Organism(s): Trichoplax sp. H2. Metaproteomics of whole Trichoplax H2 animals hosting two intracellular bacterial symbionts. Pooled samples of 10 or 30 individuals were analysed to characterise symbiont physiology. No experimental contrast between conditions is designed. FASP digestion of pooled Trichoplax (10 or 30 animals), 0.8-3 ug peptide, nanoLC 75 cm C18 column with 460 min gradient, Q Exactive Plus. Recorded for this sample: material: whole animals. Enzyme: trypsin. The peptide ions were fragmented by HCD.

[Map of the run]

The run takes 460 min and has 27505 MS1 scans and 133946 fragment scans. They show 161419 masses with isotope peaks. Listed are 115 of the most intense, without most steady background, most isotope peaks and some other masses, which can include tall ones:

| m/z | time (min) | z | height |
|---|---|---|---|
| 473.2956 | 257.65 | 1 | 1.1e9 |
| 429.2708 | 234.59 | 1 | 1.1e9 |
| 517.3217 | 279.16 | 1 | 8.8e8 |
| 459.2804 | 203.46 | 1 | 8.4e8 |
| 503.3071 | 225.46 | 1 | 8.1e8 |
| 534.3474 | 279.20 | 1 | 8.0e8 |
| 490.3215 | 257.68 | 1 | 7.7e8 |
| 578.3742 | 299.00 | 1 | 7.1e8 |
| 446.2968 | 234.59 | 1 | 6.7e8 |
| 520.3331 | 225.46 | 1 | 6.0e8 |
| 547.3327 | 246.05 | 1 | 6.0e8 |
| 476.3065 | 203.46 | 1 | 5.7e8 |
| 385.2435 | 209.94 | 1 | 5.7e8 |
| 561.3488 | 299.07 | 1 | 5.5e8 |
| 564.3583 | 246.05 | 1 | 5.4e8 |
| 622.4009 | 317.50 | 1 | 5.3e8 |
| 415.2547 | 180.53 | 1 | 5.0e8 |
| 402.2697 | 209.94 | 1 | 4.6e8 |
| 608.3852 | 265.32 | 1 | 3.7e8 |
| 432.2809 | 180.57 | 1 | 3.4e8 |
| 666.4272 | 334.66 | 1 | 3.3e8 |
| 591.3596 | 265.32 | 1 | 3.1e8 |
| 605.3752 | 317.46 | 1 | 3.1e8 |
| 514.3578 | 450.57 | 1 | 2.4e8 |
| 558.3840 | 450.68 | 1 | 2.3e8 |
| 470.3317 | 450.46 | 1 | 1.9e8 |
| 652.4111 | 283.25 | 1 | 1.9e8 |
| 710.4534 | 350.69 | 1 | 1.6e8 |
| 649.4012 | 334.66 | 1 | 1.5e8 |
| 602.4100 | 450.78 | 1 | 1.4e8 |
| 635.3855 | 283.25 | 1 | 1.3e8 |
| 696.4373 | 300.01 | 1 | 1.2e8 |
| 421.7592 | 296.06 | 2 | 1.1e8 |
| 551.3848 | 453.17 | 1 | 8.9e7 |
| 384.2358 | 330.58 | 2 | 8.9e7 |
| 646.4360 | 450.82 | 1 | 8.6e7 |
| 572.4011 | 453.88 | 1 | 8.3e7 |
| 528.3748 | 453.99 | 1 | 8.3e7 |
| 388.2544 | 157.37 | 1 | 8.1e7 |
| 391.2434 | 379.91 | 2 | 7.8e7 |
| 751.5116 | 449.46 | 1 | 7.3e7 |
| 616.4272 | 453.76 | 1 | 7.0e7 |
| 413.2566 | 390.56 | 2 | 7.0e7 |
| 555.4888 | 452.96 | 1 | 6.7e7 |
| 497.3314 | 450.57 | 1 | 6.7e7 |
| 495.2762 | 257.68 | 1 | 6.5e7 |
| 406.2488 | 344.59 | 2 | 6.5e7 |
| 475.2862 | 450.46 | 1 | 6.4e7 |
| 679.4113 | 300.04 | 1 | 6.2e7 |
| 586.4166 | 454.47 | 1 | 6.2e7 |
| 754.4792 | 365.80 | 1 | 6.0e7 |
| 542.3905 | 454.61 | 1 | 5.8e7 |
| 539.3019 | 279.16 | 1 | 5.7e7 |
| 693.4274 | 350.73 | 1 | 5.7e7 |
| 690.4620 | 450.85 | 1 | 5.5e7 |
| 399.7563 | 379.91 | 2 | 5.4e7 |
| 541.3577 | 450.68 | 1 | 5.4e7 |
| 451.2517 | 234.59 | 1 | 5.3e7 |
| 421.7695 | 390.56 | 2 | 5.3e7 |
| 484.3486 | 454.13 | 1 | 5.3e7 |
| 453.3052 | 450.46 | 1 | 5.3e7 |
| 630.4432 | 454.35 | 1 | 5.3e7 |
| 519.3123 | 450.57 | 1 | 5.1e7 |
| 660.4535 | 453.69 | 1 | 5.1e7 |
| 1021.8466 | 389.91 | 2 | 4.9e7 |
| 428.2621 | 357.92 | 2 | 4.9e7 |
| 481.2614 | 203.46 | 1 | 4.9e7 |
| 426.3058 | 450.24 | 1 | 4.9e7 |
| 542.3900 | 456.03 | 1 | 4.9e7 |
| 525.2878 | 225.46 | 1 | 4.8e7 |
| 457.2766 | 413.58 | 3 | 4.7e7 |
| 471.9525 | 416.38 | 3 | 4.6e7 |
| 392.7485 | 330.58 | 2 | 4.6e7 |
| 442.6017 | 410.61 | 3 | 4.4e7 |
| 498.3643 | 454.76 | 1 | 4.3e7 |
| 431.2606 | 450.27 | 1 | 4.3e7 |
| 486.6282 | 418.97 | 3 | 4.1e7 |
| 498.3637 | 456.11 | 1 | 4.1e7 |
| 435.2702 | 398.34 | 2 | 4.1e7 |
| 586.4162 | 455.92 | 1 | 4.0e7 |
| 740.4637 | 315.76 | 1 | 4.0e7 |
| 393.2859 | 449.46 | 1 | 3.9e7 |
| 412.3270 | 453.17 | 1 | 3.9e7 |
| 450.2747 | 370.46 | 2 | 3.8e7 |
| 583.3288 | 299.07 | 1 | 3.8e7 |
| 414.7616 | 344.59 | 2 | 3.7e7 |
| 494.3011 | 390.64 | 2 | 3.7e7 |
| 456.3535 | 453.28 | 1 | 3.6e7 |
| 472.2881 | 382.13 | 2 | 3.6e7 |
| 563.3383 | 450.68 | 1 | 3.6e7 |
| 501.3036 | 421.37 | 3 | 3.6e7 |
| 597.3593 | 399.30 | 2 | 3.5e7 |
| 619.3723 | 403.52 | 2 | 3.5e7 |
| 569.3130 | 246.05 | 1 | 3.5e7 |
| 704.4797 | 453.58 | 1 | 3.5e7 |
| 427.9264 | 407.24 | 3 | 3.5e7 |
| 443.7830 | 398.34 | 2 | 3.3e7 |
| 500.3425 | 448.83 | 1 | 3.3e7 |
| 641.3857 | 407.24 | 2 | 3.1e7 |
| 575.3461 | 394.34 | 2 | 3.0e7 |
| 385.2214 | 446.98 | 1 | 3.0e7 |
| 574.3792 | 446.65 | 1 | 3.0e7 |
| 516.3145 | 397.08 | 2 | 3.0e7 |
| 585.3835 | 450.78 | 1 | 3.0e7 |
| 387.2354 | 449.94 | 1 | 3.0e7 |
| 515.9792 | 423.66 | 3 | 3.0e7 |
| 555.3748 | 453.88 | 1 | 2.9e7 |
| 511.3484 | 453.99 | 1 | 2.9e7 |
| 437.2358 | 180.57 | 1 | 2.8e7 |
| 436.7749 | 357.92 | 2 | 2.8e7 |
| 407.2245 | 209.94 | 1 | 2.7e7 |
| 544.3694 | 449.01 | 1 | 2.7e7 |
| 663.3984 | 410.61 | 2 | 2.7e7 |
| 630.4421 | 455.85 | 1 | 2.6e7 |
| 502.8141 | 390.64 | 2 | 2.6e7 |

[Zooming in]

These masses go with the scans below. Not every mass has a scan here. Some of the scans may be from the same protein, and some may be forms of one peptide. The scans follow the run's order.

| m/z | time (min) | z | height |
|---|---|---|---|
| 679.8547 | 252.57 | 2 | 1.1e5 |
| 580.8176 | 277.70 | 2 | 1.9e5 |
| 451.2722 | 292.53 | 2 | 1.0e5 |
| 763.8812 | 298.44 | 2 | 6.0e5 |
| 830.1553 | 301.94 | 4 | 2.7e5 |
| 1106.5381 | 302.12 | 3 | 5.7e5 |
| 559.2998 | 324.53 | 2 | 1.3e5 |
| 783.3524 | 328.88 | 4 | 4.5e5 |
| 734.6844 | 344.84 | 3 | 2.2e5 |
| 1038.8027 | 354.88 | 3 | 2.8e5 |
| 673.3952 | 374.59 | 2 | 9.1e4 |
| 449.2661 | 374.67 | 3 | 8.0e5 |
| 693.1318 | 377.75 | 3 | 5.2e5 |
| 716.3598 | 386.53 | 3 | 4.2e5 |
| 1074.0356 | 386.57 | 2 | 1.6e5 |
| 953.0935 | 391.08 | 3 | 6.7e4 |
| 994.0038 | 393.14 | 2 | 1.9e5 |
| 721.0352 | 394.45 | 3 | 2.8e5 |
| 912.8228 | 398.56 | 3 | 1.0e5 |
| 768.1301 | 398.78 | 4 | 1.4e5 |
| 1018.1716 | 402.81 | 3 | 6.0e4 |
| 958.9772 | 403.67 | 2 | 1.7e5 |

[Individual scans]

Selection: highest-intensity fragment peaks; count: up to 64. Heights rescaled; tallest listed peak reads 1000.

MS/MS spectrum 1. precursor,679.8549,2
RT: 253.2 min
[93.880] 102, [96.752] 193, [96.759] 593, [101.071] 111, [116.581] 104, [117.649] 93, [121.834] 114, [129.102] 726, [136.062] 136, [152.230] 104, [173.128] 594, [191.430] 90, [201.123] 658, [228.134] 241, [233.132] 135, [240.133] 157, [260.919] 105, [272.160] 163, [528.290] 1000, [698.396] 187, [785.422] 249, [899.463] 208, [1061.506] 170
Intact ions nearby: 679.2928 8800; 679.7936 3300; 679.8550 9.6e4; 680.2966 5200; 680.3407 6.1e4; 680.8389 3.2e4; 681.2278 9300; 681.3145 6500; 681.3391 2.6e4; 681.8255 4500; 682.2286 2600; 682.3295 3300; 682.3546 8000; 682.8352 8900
Explained peaks: 528.29 -> y5, 698.40 -> y7 +GL, 785.42 -> y8 +S, 899.46 -> y9 +N, 201.12 -> b2 +SL, 272.16 -> b3 +A, 173.13 -> a2
Best candidate: SLASTNSGLPANAR
Match confidence: 0.90
Runners-up: none close
Protein: Dihydropteridine reductase (TRIADDRAFT_28401, B3S318, Trichoplax adhaerens)

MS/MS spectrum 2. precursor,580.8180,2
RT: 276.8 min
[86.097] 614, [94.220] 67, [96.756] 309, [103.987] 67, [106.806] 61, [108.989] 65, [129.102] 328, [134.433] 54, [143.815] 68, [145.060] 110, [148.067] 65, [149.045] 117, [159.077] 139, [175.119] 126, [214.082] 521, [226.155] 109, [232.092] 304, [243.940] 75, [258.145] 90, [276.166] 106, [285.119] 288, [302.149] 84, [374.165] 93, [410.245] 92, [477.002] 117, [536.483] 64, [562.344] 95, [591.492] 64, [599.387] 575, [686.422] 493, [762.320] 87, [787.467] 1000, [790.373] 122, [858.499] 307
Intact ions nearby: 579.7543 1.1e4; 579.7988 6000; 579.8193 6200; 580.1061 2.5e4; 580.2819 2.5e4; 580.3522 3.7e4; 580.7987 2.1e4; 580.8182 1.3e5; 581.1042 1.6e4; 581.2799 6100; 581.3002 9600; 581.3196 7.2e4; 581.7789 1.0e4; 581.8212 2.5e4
Explained peaks: 175.12 -> y1 +R, 276.17 -> y2 +T, 599.39 -> y5 +PLI, 686.42 -> y6 +S, 787.47 -> y7 +T, 858.50 -> y8 +A, 145.06 -> b2 +SG, 232.09 -> b3 +S, 374.17 -> b5 +AA, 214.08 -> b3-H2O, 285.12 -> b4-H2O, 159.08 -> internal-SA, 86.10 -> imm(L/I)
Best candidate: SGSAATSPLITR
Match confidence: 0.99
Runners-up: none close
Protein: Cubilin (TRIADDRAFT_53561, B3RPJ1, Trichoplax adhaerens)

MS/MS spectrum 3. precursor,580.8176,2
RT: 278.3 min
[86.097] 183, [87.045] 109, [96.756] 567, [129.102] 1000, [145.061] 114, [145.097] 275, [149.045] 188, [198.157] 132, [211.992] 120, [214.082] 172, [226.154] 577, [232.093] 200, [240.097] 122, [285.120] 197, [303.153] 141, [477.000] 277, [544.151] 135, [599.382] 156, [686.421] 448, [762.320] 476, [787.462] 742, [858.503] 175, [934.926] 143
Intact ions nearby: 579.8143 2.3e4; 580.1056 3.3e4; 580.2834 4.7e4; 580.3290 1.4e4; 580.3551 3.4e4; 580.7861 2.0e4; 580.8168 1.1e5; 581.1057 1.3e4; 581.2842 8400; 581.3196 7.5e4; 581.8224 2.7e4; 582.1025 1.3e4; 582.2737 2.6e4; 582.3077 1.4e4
Same precursor as scan 2, but 2 min later. Shared peaks include scan 2's b2, b3, y5, y6, y7 and y8.
Explained peaks: 599.38 -> y5, 686.42 -> y6 +S, 787.46 -> y7 +T, 858.50 -> y8 +A, 145.06 -> b2 +SG, 232.09 -> b3 +S, 214.08 -> b3-H2O, 285.12 -> b4-H2O, 86.10 -> imm(L/I)
Best candidate: SGSAATSPLITR
Match confidence: 0.99
Runners-up: none close
Protein: Cubilin (TRIADDRAFT_53561, B3RPJ1, Trichoplax adhaerens)

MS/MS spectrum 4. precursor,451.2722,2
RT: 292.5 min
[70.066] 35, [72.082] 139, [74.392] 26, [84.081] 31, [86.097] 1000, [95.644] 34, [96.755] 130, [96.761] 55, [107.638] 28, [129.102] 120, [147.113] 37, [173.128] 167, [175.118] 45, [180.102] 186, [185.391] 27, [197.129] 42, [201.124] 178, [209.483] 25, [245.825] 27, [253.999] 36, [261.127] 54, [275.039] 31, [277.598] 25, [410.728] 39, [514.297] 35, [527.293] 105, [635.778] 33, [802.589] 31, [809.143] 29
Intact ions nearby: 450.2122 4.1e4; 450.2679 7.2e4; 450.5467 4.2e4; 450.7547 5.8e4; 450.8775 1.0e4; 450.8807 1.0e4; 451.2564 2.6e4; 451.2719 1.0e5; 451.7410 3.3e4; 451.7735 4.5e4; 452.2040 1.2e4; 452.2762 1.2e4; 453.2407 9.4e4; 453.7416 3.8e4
Explained peaks: -
Best candidate: no peptide assigned

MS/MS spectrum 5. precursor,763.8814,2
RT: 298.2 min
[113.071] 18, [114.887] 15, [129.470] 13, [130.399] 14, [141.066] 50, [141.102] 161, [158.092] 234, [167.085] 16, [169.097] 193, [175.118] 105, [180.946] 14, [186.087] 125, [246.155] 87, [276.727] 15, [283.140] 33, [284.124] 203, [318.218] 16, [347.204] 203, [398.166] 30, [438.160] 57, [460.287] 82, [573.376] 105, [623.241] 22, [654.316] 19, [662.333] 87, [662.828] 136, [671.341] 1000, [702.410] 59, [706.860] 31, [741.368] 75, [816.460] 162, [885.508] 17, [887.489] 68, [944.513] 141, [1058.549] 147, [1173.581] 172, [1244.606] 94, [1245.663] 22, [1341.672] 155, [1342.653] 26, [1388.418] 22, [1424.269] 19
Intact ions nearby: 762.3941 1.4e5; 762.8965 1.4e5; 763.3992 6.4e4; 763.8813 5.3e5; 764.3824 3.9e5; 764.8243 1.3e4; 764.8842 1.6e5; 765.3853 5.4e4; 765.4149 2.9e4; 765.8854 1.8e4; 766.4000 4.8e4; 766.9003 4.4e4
Explained peaks: 175.12 -> y1 +R, 246.16 -> y2 +A, 347.20 -> y3 +T, 460.29 -> y4 +L, 573.38 -> y5 +L, 702.41 -> y6 +E, 816.46 -> y7 +N, 887.49 -> y8 +A, 944.51 -> y9 +G, 1058.55 -> y10 +N, 1173.58 -> y11 +D, 1244.61 -> y12 +A, 1341.67 -> y13 +P, 671.34 -> y13^2, 706.86 -> y14^2 +A, 186.09 -> b2 +NA, 283.14 -> b3 +P, 662.33 -> y13-H2O^2, 662.83 -> y13-NH3^2, 623.24 -> b7-NH3, 158.09 -> a2, 141.10 -> internal-AP-CO, 169.10 -> internal-AP, 284.12 -> internal-PAD, 398.17 -> internal-PADN
Best candidate: NAPADNGANELLTAR
Match confidence: 0.99
Runners-up: none close
Protein: Receptor expression-enhancing protein (TRIADDRAFT_37376, B3RSD9, Trichoplax adhaerens)

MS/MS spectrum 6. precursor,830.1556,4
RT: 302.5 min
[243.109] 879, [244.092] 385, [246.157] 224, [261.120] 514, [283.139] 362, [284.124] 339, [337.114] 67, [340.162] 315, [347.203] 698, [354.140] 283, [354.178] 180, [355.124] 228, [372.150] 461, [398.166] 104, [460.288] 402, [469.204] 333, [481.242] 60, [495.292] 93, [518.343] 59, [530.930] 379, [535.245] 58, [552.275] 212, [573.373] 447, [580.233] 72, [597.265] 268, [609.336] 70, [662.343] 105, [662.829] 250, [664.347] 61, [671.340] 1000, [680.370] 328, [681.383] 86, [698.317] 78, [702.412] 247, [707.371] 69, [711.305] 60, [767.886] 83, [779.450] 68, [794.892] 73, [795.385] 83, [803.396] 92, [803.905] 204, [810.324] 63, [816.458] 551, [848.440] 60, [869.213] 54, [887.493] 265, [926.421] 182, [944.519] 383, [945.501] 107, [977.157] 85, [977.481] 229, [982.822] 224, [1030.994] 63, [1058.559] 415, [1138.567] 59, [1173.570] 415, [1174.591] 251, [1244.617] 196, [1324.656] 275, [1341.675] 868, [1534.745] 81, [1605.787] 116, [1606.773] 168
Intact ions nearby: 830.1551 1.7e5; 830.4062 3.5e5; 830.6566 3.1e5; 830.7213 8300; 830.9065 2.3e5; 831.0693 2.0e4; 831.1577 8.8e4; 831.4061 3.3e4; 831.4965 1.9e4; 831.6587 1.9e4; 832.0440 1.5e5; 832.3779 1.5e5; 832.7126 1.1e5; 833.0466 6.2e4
Compared with scan 5, the neutral mass is about 1790.85 Da heavier. Recurring here: that scan's y6, y7, y8, y9, y10, y12, y13 and y13^2.
Explained peaks: 246.16 -> y2 +AR, 347.20 -> y3 +T, 460.29 -> y4 +L, 573.37 -> y5 +L, 702.41 -> y6 +E, 816.46 -> y7 +N, 887.49 -> y8 +A, 944.52 -> y9 +G, 1058.56 -> y10 +N, 1244.62 -> y12 +AD, 1341.68 -> y13 +P, 671.34 -> y13^2, 707.37 -> y21^3, 982.82 -> y28^3, 244.09 -> b2 +(+42.01)-SN, 372.15 -> b3 +Q, 469.20 -> b4 +P, 711.31 -> b6 +NQ, 1324.66 -> y13-NH3, 662.34 -> y13-H2O^2, 662.83 -> y13-NH3^2, 354.14 -> b3-H2O, 355.12 -> b3-NH3, 243.11 -> internal-NQ, 283.14 -> internal-PAN, 284.12 -> internal-PAD, 340.16 -> internal-NQP, 354.18 -> internal-PANA, 398.17 -> internal-PADN, 481.24 -> internal-PTPAN, 552.28 -> internal-PTPANA, 597.27 -> internal-PNQEQ
Best candidate: (+42.01)-SNQPNQEQTEVKPTPANAPADNGANELLTAR
Match confidence: 0.98
Runners-up: none close
Protein: Receptor expression-enhancing protein (TRIADDRAFT_37376, B3RSD9, Trichoplax adhaerens)

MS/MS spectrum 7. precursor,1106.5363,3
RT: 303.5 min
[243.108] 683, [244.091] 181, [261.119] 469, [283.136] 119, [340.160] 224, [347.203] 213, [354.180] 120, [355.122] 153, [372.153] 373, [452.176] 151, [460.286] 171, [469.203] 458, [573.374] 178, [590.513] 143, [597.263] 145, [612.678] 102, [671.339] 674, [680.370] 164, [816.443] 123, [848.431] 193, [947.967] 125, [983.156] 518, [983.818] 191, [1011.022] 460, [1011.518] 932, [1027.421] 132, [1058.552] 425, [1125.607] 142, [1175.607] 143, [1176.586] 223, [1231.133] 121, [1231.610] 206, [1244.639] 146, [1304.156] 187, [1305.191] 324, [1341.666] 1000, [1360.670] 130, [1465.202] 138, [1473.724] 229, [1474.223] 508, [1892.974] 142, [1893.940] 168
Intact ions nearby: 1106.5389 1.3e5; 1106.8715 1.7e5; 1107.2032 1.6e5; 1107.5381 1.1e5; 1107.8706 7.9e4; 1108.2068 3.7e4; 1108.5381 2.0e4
The same neutral mass as scan 6, in a different charge state. Shared peaks include that scan's y3, y4, y5, y7, y10, y12, y13 and y13^2.
Explained peaks: 347.20 -> y3 +TAR, 460.29 -> y4 +L, 573.37 -> y5 +L, 816.44 -> y7 +NE, 1058.55 -> y10 +NGA, 1244.64 -> y12 +AD, 1341.67 -> y13 +P, 671.34 -> y13^2, 1892.97 -> y19, 1011.02 -> y20^2 +K, 1175.61 -> y23^2 +TEV, 1304.16 -> y25^2 +EQ, 1473.72 -> y28^2 +PNQ, 244.09 -> b2 +(+42.01)-SN, 372.15 -> b3 +Q, 469.20 -> b4 +P, 1231.13 -> y24-NH3^2, 1465.20 -> y28-NH3^2, 355.12 -> b3-NH3, 452.18 -> b4-NH3, 243.11 -> internal-NQ, 340.16 -> internal-NQP, 597.26 -> internal-PNQEQ, 1011.52 -> y20^2 13C, 1474.22 -> y28^2 13C
Best candidate: (+42.01)-SNQPNQEQTEVKPTPANAPADNGANELLTAR
Match confidence: 0.90
Runners-up: none close
Protein: Receptor expression-enhancing protein (TRIADDRAFT_37376, B3RSD9, Trichoplax adhaerens)

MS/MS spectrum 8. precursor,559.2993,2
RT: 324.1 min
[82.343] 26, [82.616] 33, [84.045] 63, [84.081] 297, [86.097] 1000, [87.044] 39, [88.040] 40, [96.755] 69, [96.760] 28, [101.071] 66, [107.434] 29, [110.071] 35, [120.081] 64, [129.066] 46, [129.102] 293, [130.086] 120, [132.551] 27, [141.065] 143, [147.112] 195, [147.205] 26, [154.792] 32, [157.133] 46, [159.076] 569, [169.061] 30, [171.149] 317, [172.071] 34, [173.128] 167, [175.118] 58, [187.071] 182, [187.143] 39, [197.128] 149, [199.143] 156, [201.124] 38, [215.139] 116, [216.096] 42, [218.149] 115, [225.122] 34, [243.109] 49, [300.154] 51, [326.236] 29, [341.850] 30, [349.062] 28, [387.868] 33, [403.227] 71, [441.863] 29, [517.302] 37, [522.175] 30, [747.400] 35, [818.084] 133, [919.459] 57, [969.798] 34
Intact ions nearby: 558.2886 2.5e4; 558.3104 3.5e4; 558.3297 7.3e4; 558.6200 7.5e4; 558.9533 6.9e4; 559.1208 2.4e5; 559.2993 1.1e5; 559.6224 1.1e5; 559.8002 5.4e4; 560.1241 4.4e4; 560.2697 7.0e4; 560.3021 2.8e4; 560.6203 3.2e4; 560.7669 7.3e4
Explained peaks: 147.11 -> y1 +K, 218.15 -> y2 +A, 517.30 -> y5 +GEL, 747.40 -> y7 +MV, 919.46 -> y9 +GD, 199.14 -> b2 +VV, 129.10 -> y1-H2O, 130.09 -> y1-NH3, 201.12 -> y2-NH3, 171.15 -> a2, 300.15 -> internal-GEL, 84.05 -> imm(E-H2O), 84.08 -> imm(K-NH3), 86.10 -> imm(L/I), 88.04 -> imm(D)
Best candidate: VVGDMVGELAK
Match confidence: 0.99
Runners-up: none close
Protein: Lipase domain-containing protein (TRIADDRAFT_64061, B3S1S5, Trichoplax adhaerens)

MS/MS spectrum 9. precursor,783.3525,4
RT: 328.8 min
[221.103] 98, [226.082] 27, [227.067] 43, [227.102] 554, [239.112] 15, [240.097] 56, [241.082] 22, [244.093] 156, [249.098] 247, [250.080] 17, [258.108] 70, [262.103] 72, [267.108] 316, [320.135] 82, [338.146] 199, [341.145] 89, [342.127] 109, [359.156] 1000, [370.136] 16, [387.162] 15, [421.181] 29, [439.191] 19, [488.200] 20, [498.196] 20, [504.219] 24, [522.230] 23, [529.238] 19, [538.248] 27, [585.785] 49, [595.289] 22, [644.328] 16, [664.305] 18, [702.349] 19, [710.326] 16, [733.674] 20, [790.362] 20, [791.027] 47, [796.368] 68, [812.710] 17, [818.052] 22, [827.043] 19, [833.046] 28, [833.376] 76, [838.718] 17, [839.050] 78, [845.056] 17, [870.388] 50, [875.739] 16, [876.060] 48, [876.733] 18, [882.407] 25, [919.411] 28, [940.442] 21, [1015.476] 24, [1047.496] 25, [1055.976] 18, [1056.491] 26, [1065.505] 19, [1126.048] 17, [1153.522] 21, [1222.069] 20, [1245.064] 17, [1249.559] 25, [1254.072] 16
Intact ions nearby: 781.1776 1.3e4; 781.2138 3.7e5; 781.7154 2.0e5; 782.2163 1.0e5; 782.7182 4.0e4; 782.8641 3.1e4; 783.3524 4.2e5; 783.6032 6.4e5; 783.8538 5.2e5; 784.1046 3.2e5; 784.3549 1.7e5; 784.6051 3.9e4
Explained peaks: 262.10 -> y2 +EN, 359.16 -> y3 +P, 488.20 -> y4 +E, 267.11 -> b2 +EH, 338.15 -> b3 +A, 439.19 -> b4 +T, 538.25 -> b10^2, 644.33 -> b12^2 +LV, 710.33 -> b19^3, 796.37 -> b22^3 +SGN, 839.05 -> b23^3 +Q, 244.09 -> y2-H2O, 341.15 -> y3-H2O, 342.13 -> y3-NH3, 249.10 -> b2-H2O, 320.14 -> b3-H2O, 421.18 -> b4-H2O, 522.23 -> b5-H2O, 664.31 -> b7-H2O, 529.24 -> b10-H2O^2, 585.79 -> b11-H2O^2, 1055.98 -> b19-H2O^2, 1056.49 -> b19-NH3^2, 1249.56 -> b23-NH3^2, 239.11 -> a2, 227.10 -> internal-EP, 240.10 -> internal-QE-H2O, 258.11 -> internal-QE, 387.16 -> internal-SGNQ
Best candidate: EHATTAAQQHLVDQM(+15.99)QHSVSGNQQEPEN
Match confidence: 0.90
Runners-up: none close
Protein: Receptor expression-enhancing protein (TRIADDRAFT_37376, B3RSD9, Trichoplax adhaerens)

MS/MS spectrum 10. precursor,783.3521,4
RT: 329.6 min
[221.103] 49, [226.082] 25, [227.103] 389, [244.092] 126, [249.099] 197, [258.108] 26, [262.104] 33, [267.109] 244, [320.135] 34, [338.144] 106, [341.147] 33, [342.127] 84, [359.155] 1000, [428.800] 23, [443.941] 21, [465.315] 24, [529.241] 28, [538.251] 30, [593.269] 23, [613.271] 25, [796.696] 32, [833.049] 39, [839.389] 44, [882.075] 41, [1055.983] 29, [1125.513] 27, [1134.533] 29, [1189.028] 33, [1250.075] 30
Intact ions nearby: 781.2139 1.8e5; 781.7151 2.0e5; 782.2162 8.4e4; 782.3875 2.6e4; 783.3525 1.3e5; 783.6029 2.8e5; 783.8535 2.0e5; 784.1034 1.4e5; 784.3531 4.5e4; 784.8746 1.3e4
Same precursor as scan 9. Recurring here: that scan's b2, b3, b10^2, y2 and y3.
Explained peaks: 262.10 -> y2 +EN, 359.16 -> y3 +P, 267.11 -> b2 +EH, 338.14 -> b3 +A, 538.25 -> b10^2, 839.39 -> b15^2, 244.09 -> y2-H2O, 341.15 -> y3-H2O, 342.13 -> y3-NH3, 249.10 -> b2-H2O, 320.14 -> b3-H2O, 593.27 -> b6-H2O, 529.24 -> b10-H2O^2, 1055.98 -> b19-H2O^2, 227.10 -> internal-EP, 258.11 -> internal-QE
Best candidate: EHATTAAQQHLVDQM(+15.99)QHSVSGNQQEPEN
Match confidence: 0.60
Runners-up: another sequence or form (prob. 0.40)
Protein: Receptor expression-enhancing protein (TRIADDRAFT_37376, B3RSD9, Trichoplax adhaerens), if the peptide is right

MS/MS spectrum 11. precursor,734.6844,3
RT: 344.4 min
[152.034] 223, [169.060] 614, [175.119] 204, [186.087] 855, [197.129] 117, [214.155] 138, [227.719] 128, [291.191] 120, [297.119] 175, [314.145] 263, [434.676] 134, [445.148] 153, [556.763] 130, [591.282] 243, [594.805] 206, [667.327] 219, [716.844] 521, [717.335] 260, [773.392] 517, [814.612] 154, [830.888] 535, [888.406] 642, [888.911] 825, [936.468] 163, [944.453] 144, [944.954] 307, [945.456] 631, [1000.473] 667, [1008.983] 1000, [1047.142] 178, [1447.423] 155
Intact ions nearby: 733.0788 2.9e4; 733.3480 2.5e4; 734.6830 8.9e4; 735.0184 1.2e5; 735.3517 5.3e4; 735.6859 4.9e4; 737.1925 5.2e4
Explained peaks: 175.12 -> y1 +R, 591.28 -> y5, 594.81 -> y10^2, 716.84 -> y12^2 +ED, 773.39 -> y13^2 +I, 830.89 -> y14^2 +D, 888.41 -> y15^2 +D, 944.95 -> y16^2 +L, 1008.98 -> y17^2 +Q, 186.09 -> b2 +GQ, 314.15 -> b3 +Q, 944.45 -> y8-NH3, 1000.47 -> y17-NH3^2, 169.06 -> b2-NH3, 297.12 -> b3-NH3, 888.91 -> y15^2 13C, 945.46 -> y16^2 13C
Best candidate: GQQLDDIEDRAEQLNQSSR
Match confidence: 0.99
Runners-up: none close
Protein: V-SNARE coiled-coil homology domain-containing protein (TRIADDRAFT_51531, B3RJN7, Trichoplax adhaerens)

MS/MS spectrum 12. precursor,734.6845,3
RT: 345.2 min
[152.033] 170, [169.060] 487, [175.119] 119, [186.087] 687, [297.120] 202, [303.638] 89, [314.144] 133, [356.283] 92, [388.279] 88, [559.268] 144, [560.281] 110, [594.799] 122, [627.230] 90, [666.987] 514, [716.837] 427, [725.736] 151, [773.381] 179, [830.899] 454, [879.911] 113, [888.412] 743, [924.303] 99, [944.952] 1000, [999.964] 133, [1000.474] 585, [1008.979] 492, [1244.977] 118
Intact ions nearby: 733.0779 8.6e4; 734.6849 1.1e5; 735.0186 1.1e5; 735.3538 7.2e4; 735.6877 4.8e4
The same precursor as scan 11. Recurring here: scan 11's y1, y10^2, y12^2, y13^2, y14^2, y15^2, y16^2 and y17^2.
Explained peaks: 175.12 -> y1 +R, 594.80 -> y10^2, 716.84 -> y12^2 +ED, 773.38 -> y13^2 +I, 830.90 -> y14^2 +D, 888.41 -> y15^2 +D, 944.95 -> y16^2 +L, 1008.98 -> y17^2 +Q, 186.09 -> b2 +GQ, 314.14 -> b3 +Q, 999.96 -> y17-H2O^2, 1000.47 -> y17-NH3^2, 169.06 -> b2-NH3, 297.12 -> b3-NH3
Best candidate: GQQLDDIEDRAEQLNQSSR
Match confidence: 0.90
Runners-up: none close
Protein: V-SNARE coiled-coil homology domain-containing protein (TRIADDRAFT_51531, B3RJN7, Trichoplax adhaerens)

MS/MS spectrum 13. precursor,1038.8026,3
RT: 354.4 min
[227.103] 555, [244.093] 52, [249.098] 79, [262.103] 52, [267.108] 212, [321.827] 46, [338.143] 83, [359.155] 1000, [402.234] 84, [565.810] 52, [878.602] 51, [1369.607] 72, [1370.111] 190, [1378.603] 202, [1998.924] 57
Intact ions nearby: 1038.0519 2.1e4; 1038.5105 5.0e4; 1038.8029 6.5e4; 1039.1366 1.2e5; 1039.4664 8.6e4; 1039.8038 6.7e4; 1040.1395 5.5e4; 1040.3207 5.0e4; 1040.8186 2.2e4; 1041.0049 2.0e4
Compared with scan 9, this peptide measures about 15.99 Da lighter. Shared peaks include scan 9's b2, b3, y2 and y3.
Explained peaks: 262.10 -> y2 +EN, 359.16 -> y3 +P, 267.11 -> b2 +EH, 338.14 -> b3 +A, 244.09 -> y2-H2O, 249.10 -> b2-H2O, 1369.61 -> b25-H2O^2, 1370.11 -> b25-NH3^2, 227.10 -> internal-EP
Best candidate: EHATTAAQQHLVDQMQHSVSGNQQEPEN
Match confidence: 0.60
Runners-up: another sequence or form (prob. 0.40)
Protein: Receptor expression-enhancing protein (TRIADDRAFT_37376, B3RSD9, Trichoplax adhaerens), if the peptide is right

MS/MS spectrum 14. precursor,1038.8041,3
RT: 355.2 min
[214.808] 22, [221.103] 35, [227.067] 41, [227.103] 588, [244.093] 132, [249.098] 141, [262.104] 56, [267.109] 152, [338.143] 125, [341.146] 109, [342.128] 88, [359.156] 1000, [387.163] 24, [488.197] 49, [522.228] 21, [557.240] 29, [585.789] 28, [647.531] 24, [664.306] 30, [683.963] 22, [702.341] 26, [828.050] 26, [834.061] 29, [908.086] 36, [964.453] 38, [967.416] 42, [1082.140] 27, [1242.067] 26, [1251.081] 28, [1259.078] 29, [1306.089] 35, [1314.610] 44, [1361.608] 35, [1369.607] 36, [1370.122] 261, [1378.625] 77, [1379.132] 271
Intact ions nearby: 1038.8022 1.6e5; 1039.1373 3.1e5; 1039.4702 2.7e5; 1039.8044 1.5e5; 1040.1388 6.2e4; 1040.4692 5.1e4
Against scan 9, the neutral mass is about 15.99 Da lighter. Recurring here: scan 9's b2, b3, y2, y3 and y4.
Explained peaks: 262.10 -> y2 +EN, 359.16 -> y3 +P, 488.20 -> y4 +E, 267.11 -> b2 +EH, 338.14 -> b3 +A, 1378.63 -> b25^2, 244.09 -> y2-H2O, 341.15 -> y3-H2O, 342.13 -> y3-NH3, 249.10 -> b2-H2O, 522.23 -> b5-H2O, 664.31 -> b7-H2O, 585.79 -> b11-H2O^2, 1369.61 -> b25-H2O^2, 1370.12 -> b25-NH3^2, 227.10 -> internal-EP, 387.16 -> internal-SGNQ
Best candidate: EHATTAAQQHLVDQMQHSVSGNQQEPEN
Match confidence: 0.60
Runners-up: another sequence or form (prob. 0.40)
Protein: Receptor expression-enhancing protein (TRIADDRAFT_37376, B3RSD9, Trichoplax adhaerens), if the peptide is right

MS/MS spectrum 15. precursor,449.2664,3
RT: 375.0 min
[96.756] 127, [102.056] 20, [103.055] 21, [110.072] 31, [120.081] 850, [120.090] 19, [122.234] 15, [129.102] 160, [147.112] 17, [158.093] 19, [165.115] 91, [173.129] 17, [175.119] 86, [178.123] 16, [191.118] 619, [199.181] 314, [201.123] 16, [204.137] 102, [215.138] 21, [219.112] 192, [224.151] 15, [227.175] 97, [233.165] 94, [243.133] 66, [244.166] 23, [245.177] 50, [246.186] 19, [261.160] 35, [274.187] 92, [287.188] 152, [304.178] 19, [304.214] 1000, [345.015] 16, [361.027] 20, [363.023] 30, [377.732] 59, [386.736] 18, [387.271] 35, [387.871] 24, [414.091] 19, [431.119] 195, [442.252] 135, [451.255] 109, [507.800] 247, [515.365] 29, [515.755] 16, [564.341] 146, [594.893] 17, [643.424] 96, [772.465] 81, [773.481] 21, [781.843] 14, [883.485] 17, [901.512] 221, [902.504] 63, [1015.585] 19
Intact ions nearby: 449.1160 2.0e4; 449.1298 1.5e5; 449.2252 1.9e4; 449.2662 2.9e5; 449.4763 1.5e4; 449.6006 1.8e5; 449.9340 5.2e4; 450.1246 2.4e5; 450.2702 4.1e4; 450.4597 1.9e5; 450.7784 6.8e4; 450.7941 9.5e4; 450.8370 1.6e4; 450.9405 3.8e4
Explained peaks: 175.12 -> y1 +R, 274.19 -> y2 +V, 387.27 -> y3 +I, 515.37 -> y4 +K, 643.42 -> y5 +Q, 772.47 -> y6 +E, 386.74 -> y6^2, 901.51 -> y7 +E, 451.26 -> y7^2, 507.80 -> y8^2 +I, 564.34 -> y9^2 +L, 219.11 -> b2 +AF, 158.09 -> y1-NH3, 377.73 -> y6-H2O^2, 442.25 -> y7-H2O^2, 191.12 -> a2, 199.18 -> internal-LI-CO, 215.14 -> internal-IE-CO, 227.18 -> internal-LI, 233.17 -> internal-FL-CO, 243.13 -> internal-IE, 261.16 -> internal-FL, 102.06 -> imm(E), 120.08 -> imm(F)
Best candidate: AFLIEEQKIVR
Match confidence: 0.99
Runners-up: none close
Protein: Large ribosomal subunit protein eL34 (TRIADDRAFT_63108, B3RVR1, Trichoplax adhaerens)

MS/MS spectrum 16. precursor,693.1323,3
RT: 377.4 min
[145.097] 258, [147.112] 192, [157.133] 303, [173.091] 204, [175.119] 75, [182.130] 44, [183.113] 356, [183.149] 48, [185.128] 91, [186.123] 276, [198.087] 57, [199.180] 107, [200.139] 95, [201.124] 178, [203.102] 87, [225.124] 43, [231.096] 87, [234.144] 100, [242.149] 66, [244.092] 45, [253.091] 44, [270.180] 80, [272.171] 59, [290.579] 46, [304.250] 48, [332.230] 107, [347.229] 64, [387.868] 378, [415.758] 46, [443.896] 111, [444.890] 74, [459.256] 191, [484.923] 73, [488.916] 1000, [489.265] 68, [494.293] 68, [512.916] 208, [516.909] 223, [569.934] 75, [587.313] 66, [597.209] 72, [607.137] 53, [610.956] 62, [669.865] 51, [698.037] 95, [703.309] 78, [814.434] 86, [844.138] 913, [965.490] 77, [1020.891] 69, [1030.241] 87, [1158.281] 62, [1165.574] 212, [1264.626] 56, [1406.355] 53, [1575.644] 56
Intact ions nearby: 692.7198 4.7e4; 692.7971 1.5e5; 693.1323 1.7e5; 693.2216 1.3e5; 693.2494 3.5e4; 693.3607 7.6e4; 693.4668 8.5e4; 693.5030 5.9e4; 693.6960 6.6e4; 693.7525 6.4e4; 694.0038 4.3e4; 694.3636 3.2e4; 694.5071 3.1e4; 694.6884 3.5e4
Explained peaks: -
Best candidate: unassigned

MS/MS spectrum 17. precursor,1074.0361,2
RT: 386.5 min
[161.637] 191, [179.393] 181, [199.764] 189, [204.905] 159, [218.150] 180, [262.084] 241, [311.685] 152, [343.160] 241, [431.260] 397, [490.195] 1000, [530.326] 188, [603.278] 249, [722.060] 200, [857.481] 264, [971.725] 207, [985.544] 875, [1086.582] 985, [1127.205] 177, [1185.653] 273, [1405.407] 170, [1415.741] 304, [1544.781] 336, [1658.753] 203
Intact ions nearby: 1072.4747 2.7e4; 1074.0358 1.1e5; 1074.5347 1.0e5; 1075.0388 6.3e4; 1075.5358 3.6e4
Explained peaks: 218.15 -> y2 +AK, 431.26 -> y4 +NV, 530.33 -> y5 +V, 857.48 -> y9, 985.54 -> y11 +GA, 1086.58 -> y12 +T, 1185.65 -> y13 +V, 1415.74 -> y15 +TE, 1544.78 -> y16 +E, 343.16 -> b3 +DLN, 490.20 -> b4 +M(+15.99), 603.28 -> b5 +I, 262.08 -> internal-NM(+15.99)
Best candidate: DLNM(+15.99)IETEVTGAANAAVNVAK
Match confidence: 0.99
Runners-up: none close
Protein: Receptor expression-enhancing protein (TRIADDRAFT_37376, B3RSD9, Trichoplax adhaerens)

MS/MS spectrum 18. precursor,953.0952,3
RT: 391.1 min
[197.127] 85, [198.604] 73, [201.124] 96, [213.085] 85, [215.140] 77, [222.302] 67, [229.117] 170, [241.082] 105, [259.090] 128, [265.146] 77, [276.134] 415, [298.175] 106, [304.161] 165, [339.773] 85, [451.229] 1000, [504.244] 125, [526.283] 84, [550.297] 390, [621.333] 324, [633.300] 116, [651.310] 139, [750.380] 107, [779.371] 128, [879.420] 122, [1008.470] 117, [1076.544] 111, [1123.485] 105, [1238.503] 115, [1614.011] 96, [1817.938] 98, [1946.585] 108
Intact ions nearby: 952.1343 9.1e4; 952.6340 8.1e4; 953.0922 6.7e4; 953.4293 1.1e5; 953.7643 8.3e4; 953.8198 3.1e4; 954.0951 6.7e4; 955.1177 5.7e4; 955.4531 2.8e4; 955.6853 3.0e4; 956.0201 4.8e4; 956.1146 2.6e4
Explained peaks: 304.16 -> y2 +ER, 451.23 -> y3 +F, 550.30 -> y4 +V, 621.33 -> y5 +A, 750.38 -> y6 +E, 879.42 -> y7 +E, 1008.47 -> y8 +E, 1123.49 -> y9 +D, 1238.50 -> y10 +D, 229.12 -> b2 +EV, 504.24 -> b4 +FQ, 651.31 -> b5 +F, 779.37 -> b6 +Q, 1076.54 -> b9 +PSL, 633.30 -> b5-H2O, 201.12 -> a2, 241.08 -> internal-EE-H2O, 259.09 -> internal-EE, 276.13 -> internal-FQ, 298.18 -> internal-PSL, 526.28 -> internal-PSLVE
Best candidate: EVFQFQPSLVEEADDDEEEAVFER
Match confidence: 0.99
Runners-up: none close
Protein: C3H1-type domain-containing protein (TRIADDRAFT_60469, B3S8A6, Trichoplax adhaerens)

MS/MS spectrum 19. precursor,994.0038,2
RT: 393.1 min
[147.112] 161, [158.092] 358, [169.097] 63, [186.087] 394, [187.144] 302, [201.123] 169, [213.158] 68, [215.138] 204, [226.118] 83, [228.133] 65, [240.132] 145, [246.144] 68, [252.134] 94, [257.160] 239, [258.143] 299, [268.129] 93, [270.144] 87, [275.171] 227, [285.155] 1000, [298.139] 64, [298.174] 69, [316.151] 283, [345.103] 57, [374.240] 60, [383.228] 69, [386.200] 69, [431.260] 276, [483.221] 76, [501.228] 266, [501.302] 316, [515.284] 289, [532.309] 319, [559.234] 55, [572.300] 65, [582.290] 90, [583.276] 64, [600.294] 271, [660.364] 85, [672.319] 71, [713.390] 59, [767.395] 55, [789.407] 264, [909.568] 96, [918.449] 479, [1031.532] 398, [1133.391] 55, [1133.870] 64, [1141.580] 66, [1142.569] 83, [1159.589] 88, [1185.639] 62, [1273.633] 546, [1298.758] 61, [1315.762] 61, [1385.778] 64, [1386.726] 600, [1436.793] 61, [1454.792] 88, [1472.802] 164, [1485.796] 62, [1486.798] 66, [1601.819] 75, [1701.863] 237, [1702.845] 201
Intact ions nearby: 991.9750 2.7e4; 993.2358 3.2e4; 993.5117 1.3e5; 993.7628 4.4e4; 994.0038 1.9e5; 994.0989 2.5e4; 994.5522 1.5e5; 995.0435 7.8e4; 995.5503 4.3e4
Explained peaks: 147.11 -> y1 +K, 275.17 -> y2 +Q, 374.24 -> y3 +V, 431.26 -> y4 +G, 532.31 -> y5 +T, 660.36 -> y6 +Q, 789.41 -> y7 +E, 918.45 -> y8 +E, 1031.53 -> y9 +I, 1159.59 -> y10 +Q, 1273.63 -> y11 +N, 1386.73 -> y12 +L, 1485.80 -> y13 +V, 1701.86 -> y15 +TD, 186.09 -> b2 +NA, 285.16 -> b3 +V, 386.20 -> b4 +T, 501.23 -> b5 +D, 600.29 -> b6 +V, 258.14 -> y2-NH3, 515.28 -> y5-NH3, 1141.58 -> y10-H2O, 1142.57 -> y10-NH3, 268.13 -> b3-NH3, 483.22 -> b5-H2O, 582.29 -> b6-H2O, 583.28 -> b6-NH3, 158.09 -> a2, 257.16 -> a3, 572.30 -> a6, 201.12 -> internal-VT, 213.16 -> internal-VL, 228.13 -> internal-LN, 298.14 -> internal-VTD-H2O, 316.15 -> internal-VTD, 1486.80 -> y13 13C
Best candidate: NAVTDVLNQIEEQTGVQK picked at isotope +1
Match confidence: 0.90
Runners-up: none close
Protein: Receptor expression-enhancing protein (TRIADDRAFT_37376, B3RSD9, Trichoplax adhaerens)

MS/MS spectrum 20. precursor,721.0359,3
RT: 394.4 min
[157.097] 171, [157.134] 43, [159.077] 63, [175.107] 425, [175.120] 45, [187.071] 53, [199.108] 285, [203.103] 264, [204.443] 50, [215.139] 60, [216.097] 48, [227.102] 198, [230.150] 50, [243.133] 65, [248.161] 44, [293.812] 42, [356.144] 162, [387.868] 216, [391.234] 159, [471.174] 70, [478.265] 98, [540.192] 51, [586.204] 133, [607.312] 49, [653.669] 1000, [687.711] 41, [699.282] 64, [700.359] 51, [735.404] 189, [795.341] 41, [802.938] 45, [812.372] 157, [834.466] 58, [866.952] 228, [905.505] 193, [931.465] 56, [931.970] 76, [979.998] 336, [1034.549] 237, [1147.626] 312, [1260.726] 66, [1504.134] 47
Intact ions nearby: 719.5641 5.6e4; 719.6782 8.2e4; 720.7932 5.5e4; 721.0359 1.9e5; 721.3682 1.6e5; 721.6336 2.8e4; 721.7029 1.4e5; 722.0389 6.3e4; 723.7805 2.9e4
Explained peaks: 391.23 -> y3 +PFK, 478.27 -> y4 +S, 607.31 -> y5 +E, 735.40 -> y6 +K, 834.47 -> y7 +V, 905.51 -> y8 +A, 1034.55 -> y9 +E, 1147.63 -> y10 +L, 1260.73 -> y11 +I, 866.95 -> y15^2, 931.47 -> y16^2 +E, 980.00 -> y17^2 +P, 653.67 -> y17^3, 203.10 -> b2 +TT, 175.11 -> a2, 199.11 -> internal-TP, 215.14 -> internal-LE-CO, 227.10 -> internal-PE, 243.13 -> internal-LE, 356.14 -> internal-PEE, 471.17 -> internal-PEED, 699.28 -> internal-PEEDDL, 931.97 -> y16^2 13C
Best candidate: TTPEEDDLILEAVKESPFK
Match confidence: 0.99
Runners-up: none close
Protein: Transposase Tc1-like domain-containing protein (TRIADDRAFT_58191, B3S144, Trichoplax adhaerens)

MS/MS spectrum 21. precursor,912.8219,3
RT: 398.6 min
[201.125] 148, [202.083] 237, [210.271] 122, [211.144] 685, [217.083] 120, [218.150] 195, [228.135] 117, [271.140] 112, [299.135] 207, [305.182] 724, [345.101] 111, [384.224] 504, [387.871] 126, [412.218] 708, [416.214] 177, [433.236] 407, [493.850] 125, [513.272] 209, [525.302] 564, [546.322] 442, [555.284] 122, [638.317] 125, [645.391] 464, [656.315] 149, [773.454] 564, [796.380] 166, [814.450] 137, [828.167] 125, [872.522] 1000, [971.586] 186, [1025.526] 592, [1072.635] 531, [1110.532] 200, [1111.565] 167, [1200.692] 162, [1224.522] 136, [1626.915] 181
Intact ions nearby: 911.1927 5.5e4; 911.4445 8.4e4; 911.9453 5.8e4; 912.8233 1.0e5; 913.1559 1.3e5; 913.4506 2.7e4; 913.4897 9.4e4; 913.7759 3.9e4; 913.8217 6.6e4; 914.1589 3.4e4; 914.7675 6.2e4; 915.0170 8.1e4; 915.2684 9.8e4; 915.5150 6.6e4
Explained peaks: 218.15 -> y2 +AK, 305.18 -> y3 +S, 433.24 -> y4 +Q, 546.32 -> y5 +L, 645.39 -> y6 +V, 773.45 -> y7 +Q, 872.52 -> y8 +V, 971.59 -> y9 +V, 1072.64 -> y10 +T, 1200.69 -> y11 +Q, 1626.92 -> y15, 202.08 -> b2 +SN, 299.14 -> b3 +P, 412.22 -> b4 +L, 525.30 -> b5 +I, 1110.53 -> b10, 201.13 -> y2-NH3, 416.21 -> y4-NH3, 271.14 -> a3, 384.22 -> a4, 211.14 -> internal-PL, 217.08 -> internal-SE, 228.14 -> internal-VQ, 345.10 -> internal-NDD
Best candidate: SNPLIQNDDLPLSEQTVVQVLQSAK
Match confidence: 0.99
Runners-up: none close
Protein: Coatomer subunit zeta (TRIADDRAFT_63405, B3S8Q3, Trichoplax adhaerens)

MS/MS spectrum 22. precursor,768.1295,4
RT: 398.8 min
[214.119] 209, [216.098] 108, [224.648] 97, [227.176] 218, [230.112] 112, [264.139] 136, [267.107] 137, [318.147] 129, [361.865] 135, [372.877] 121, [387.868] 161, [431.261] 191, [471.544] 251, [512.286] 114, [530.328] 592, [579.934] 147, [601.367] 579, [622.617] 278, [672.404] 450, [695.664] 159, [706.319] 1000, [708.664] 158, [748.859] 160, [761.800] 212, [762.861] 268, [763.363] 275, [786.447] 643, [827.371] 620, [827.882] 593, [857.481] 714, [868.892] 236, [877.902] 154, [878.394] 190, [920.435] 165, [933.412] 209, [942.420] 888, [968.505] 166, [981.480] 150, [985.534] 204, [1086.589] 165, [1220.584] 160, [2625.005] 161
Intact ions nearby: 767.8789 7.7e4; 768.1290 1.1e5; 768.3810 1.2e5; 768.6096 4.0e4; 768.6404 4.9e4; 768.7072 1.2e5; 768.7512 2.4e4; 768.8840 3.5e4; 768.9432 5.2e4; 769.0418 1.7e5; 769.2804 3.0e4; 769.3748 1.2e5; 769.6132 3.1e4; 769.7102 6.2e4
Explained peaks: 431.26 -> y4, 530.33 -> y5 +V, 601.37 -> y6 +A, 672.40 -> y7 +A, 786.45 -> y8 +N, 857.48 -> y9 +A, 985.53 -> y11 +GA, 1086.59 -> y12 +T, 267.11 -> b2 +HE, 706.32 -> b11^2, 762.86 -> b12^2 +I, 827.37 -> b13^2 +E, 877.90 -> b14^2 +T, 942.42 -> b15^2 +E, 968.51 -> y11-NH3, 868.89 -> b14-H2O^2, 933.41 -> b15-H2O^2, 214.12 -> internal-VN, 230.11 -> internal-TGA, 763.36 -> b12^2 13C
Best candidate: HEQEIERDLNM(+15.99)IETEVTGAANAAVNVAK picked at isotope +1
Match confidence: 0.99
Runners-up: none close
Protein: Receptor expression-enhancing protein (TRIADDRAFT_37376, B3RSD9, Trichoplax adhaerens)

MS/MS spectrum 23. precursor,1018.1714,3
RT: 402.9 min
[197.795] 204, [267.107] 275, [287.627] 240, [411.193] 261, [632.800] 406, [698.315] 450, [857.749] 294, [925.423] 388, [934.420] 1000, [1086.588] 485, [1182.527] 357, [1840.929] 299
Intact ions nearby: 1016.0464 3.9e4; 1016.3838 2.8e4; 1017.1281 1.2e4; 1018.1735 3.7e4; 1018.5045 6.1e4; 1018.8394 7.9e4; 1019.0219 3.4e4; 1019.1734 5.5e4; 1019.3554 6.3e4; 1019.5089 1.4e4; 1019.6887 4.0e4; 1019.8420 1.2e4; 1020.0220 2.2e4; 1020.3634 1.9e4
Explained peaks: 1086.59 -> y12, 267.11 -> b2 +HE, 632.80 -> b10^2, 698.32 -> b11^2 +M, 934.42 -> b15^2, 925.42 -> b15-H2O^2, 1182.53 -> b21-NH3^2
Best candidate: HEQEIERDLNMIETEVTGAANAAVNVAK
Match confidence: 0.60
Runners-up: another sequence or form (prob. 0.40)
Protein: Receptor expression-enhancing protein (TRIADDRAFT_37376, B3RSD9, Trichoplax adhaerens), if the peptide is right

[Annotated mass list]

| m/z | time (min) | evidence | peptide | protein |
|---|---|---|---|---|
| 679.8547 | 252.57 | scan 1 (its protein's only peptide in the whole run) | SLASTNSGLPANAR | Dihydropteridine reductase (B3S318) (rests on one peptide) |
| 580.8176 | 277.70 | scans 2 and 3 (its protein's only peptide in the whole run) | SGSAATSPLITR | Cubilin (B3RPJ1) (rests on one peptide) |
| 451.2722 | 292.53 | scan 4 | unknown | - |
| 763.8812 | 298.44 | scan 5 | NAPADNGANELLTAR | Receptor expression-enhancing protein (B3RSD9) |
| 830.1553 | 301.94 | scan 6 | (+42.01)-SNQPNQEQTEVKPTPANAPADNGANELLTAR | Receptor expression-enhancing protein (B3RSD9) |
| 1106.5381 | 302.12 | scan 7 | (+42.01)-SNQPNQEQTEVKPTPANAPADNGANELLTAR | Receptor expression-enhancing protein (B3RSD9) |
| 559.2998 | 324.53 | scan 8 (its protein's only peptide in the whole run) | VVGDMVGELAK | Lipase domain-containing protein (B3S1S5) (rests on one peptide) |
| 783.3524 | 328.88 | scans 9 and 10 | EHATTAAQQHLVDQM(+15.99)QHSVSGNQQEPEN | Receptor expression-enhancing protein (B3RSD9) |
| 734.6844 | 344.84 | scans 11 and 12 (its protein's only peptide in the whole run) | GQQLDDIEDRAEQLNQSSR | V-SNARE coiled-coil homology domain-containing protein (B3RJN7) (rests on one peptide) |
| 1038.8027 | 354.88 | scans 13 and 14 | EHATTAAQQHLVDQMQHSVSGNQQEPEN (uncertain) | Receptor expression-enhancing protein (B3RSD9), if the peptide is right |
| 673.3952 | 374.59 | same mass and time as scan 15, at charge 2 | AFLIEEQKIVR | Large ribosomal subunit protein eL34 (B3RVR1) |
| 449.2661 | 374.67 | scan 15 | AFLIEEQKIVR | Large ribosomal subunit protein eL34 (B3RVR1) |
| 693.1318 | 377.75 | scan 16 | unknown | - |
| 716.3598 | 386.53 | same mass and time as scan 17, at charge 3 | DLNM(+15.99)IETEVTGAANAAVNVAK | Receptor expression-enhancing protein (B3RSD9) |
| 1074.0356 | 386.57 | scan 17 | DLNM(+15.99)IETEVTGAANAAVNVAK | Receptor expression-enhancing protein (B3RSD9) |
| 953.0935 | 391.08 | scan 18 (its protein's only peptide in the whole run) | EVFQFQPSLVEEADDDEEEAVFER | C3H1-type domain-containing protein (B3S8A6) (rests on one peptide) |
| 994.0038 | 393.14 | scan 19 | NAVTDVLNQIEEQTGVQK picked at isotope +1 | Receptor expression-enhancing protein (B3RSD9) |
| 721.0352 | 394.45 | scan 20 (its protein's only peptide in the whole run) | TTPEEDDLILEAVKESPFK | Transposase Tc1-like domain-containing protein (B3S144) (rests on one peptide) |
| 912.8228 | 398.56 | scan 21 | SNPLIQNDDLPLSEQTVVQVLQSAK | Coatomer subunit zeta (B3S8Q3) |
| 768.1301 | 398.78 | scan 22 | HEQEIERDLNM(+15.99)IETEVTGAANAAVNVAK picked at isotope +1 | Receptor expression-enhancing protein (B3RSD9) |
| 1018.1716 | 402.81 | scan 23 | HEQEIERDLNMIETEVTGAANAAVNVAK (uncertain) | Receptor expression-enhancing protein (B3RSD9), if the peptide is right |
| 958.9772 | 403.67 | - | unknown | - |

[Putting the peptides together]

- Scans 5, 6, 7, 9, 17, 19 and 22: 6 peptides of Receptor expression-enhancing protein (TRIADDRAFT_37376, B3RSD9, Trichoplax adhaerens). These scans cover residues 2-32, 43-60 and 174-229 of its 229 residues. Scans 10, 13, 14 and 23 may belong here too.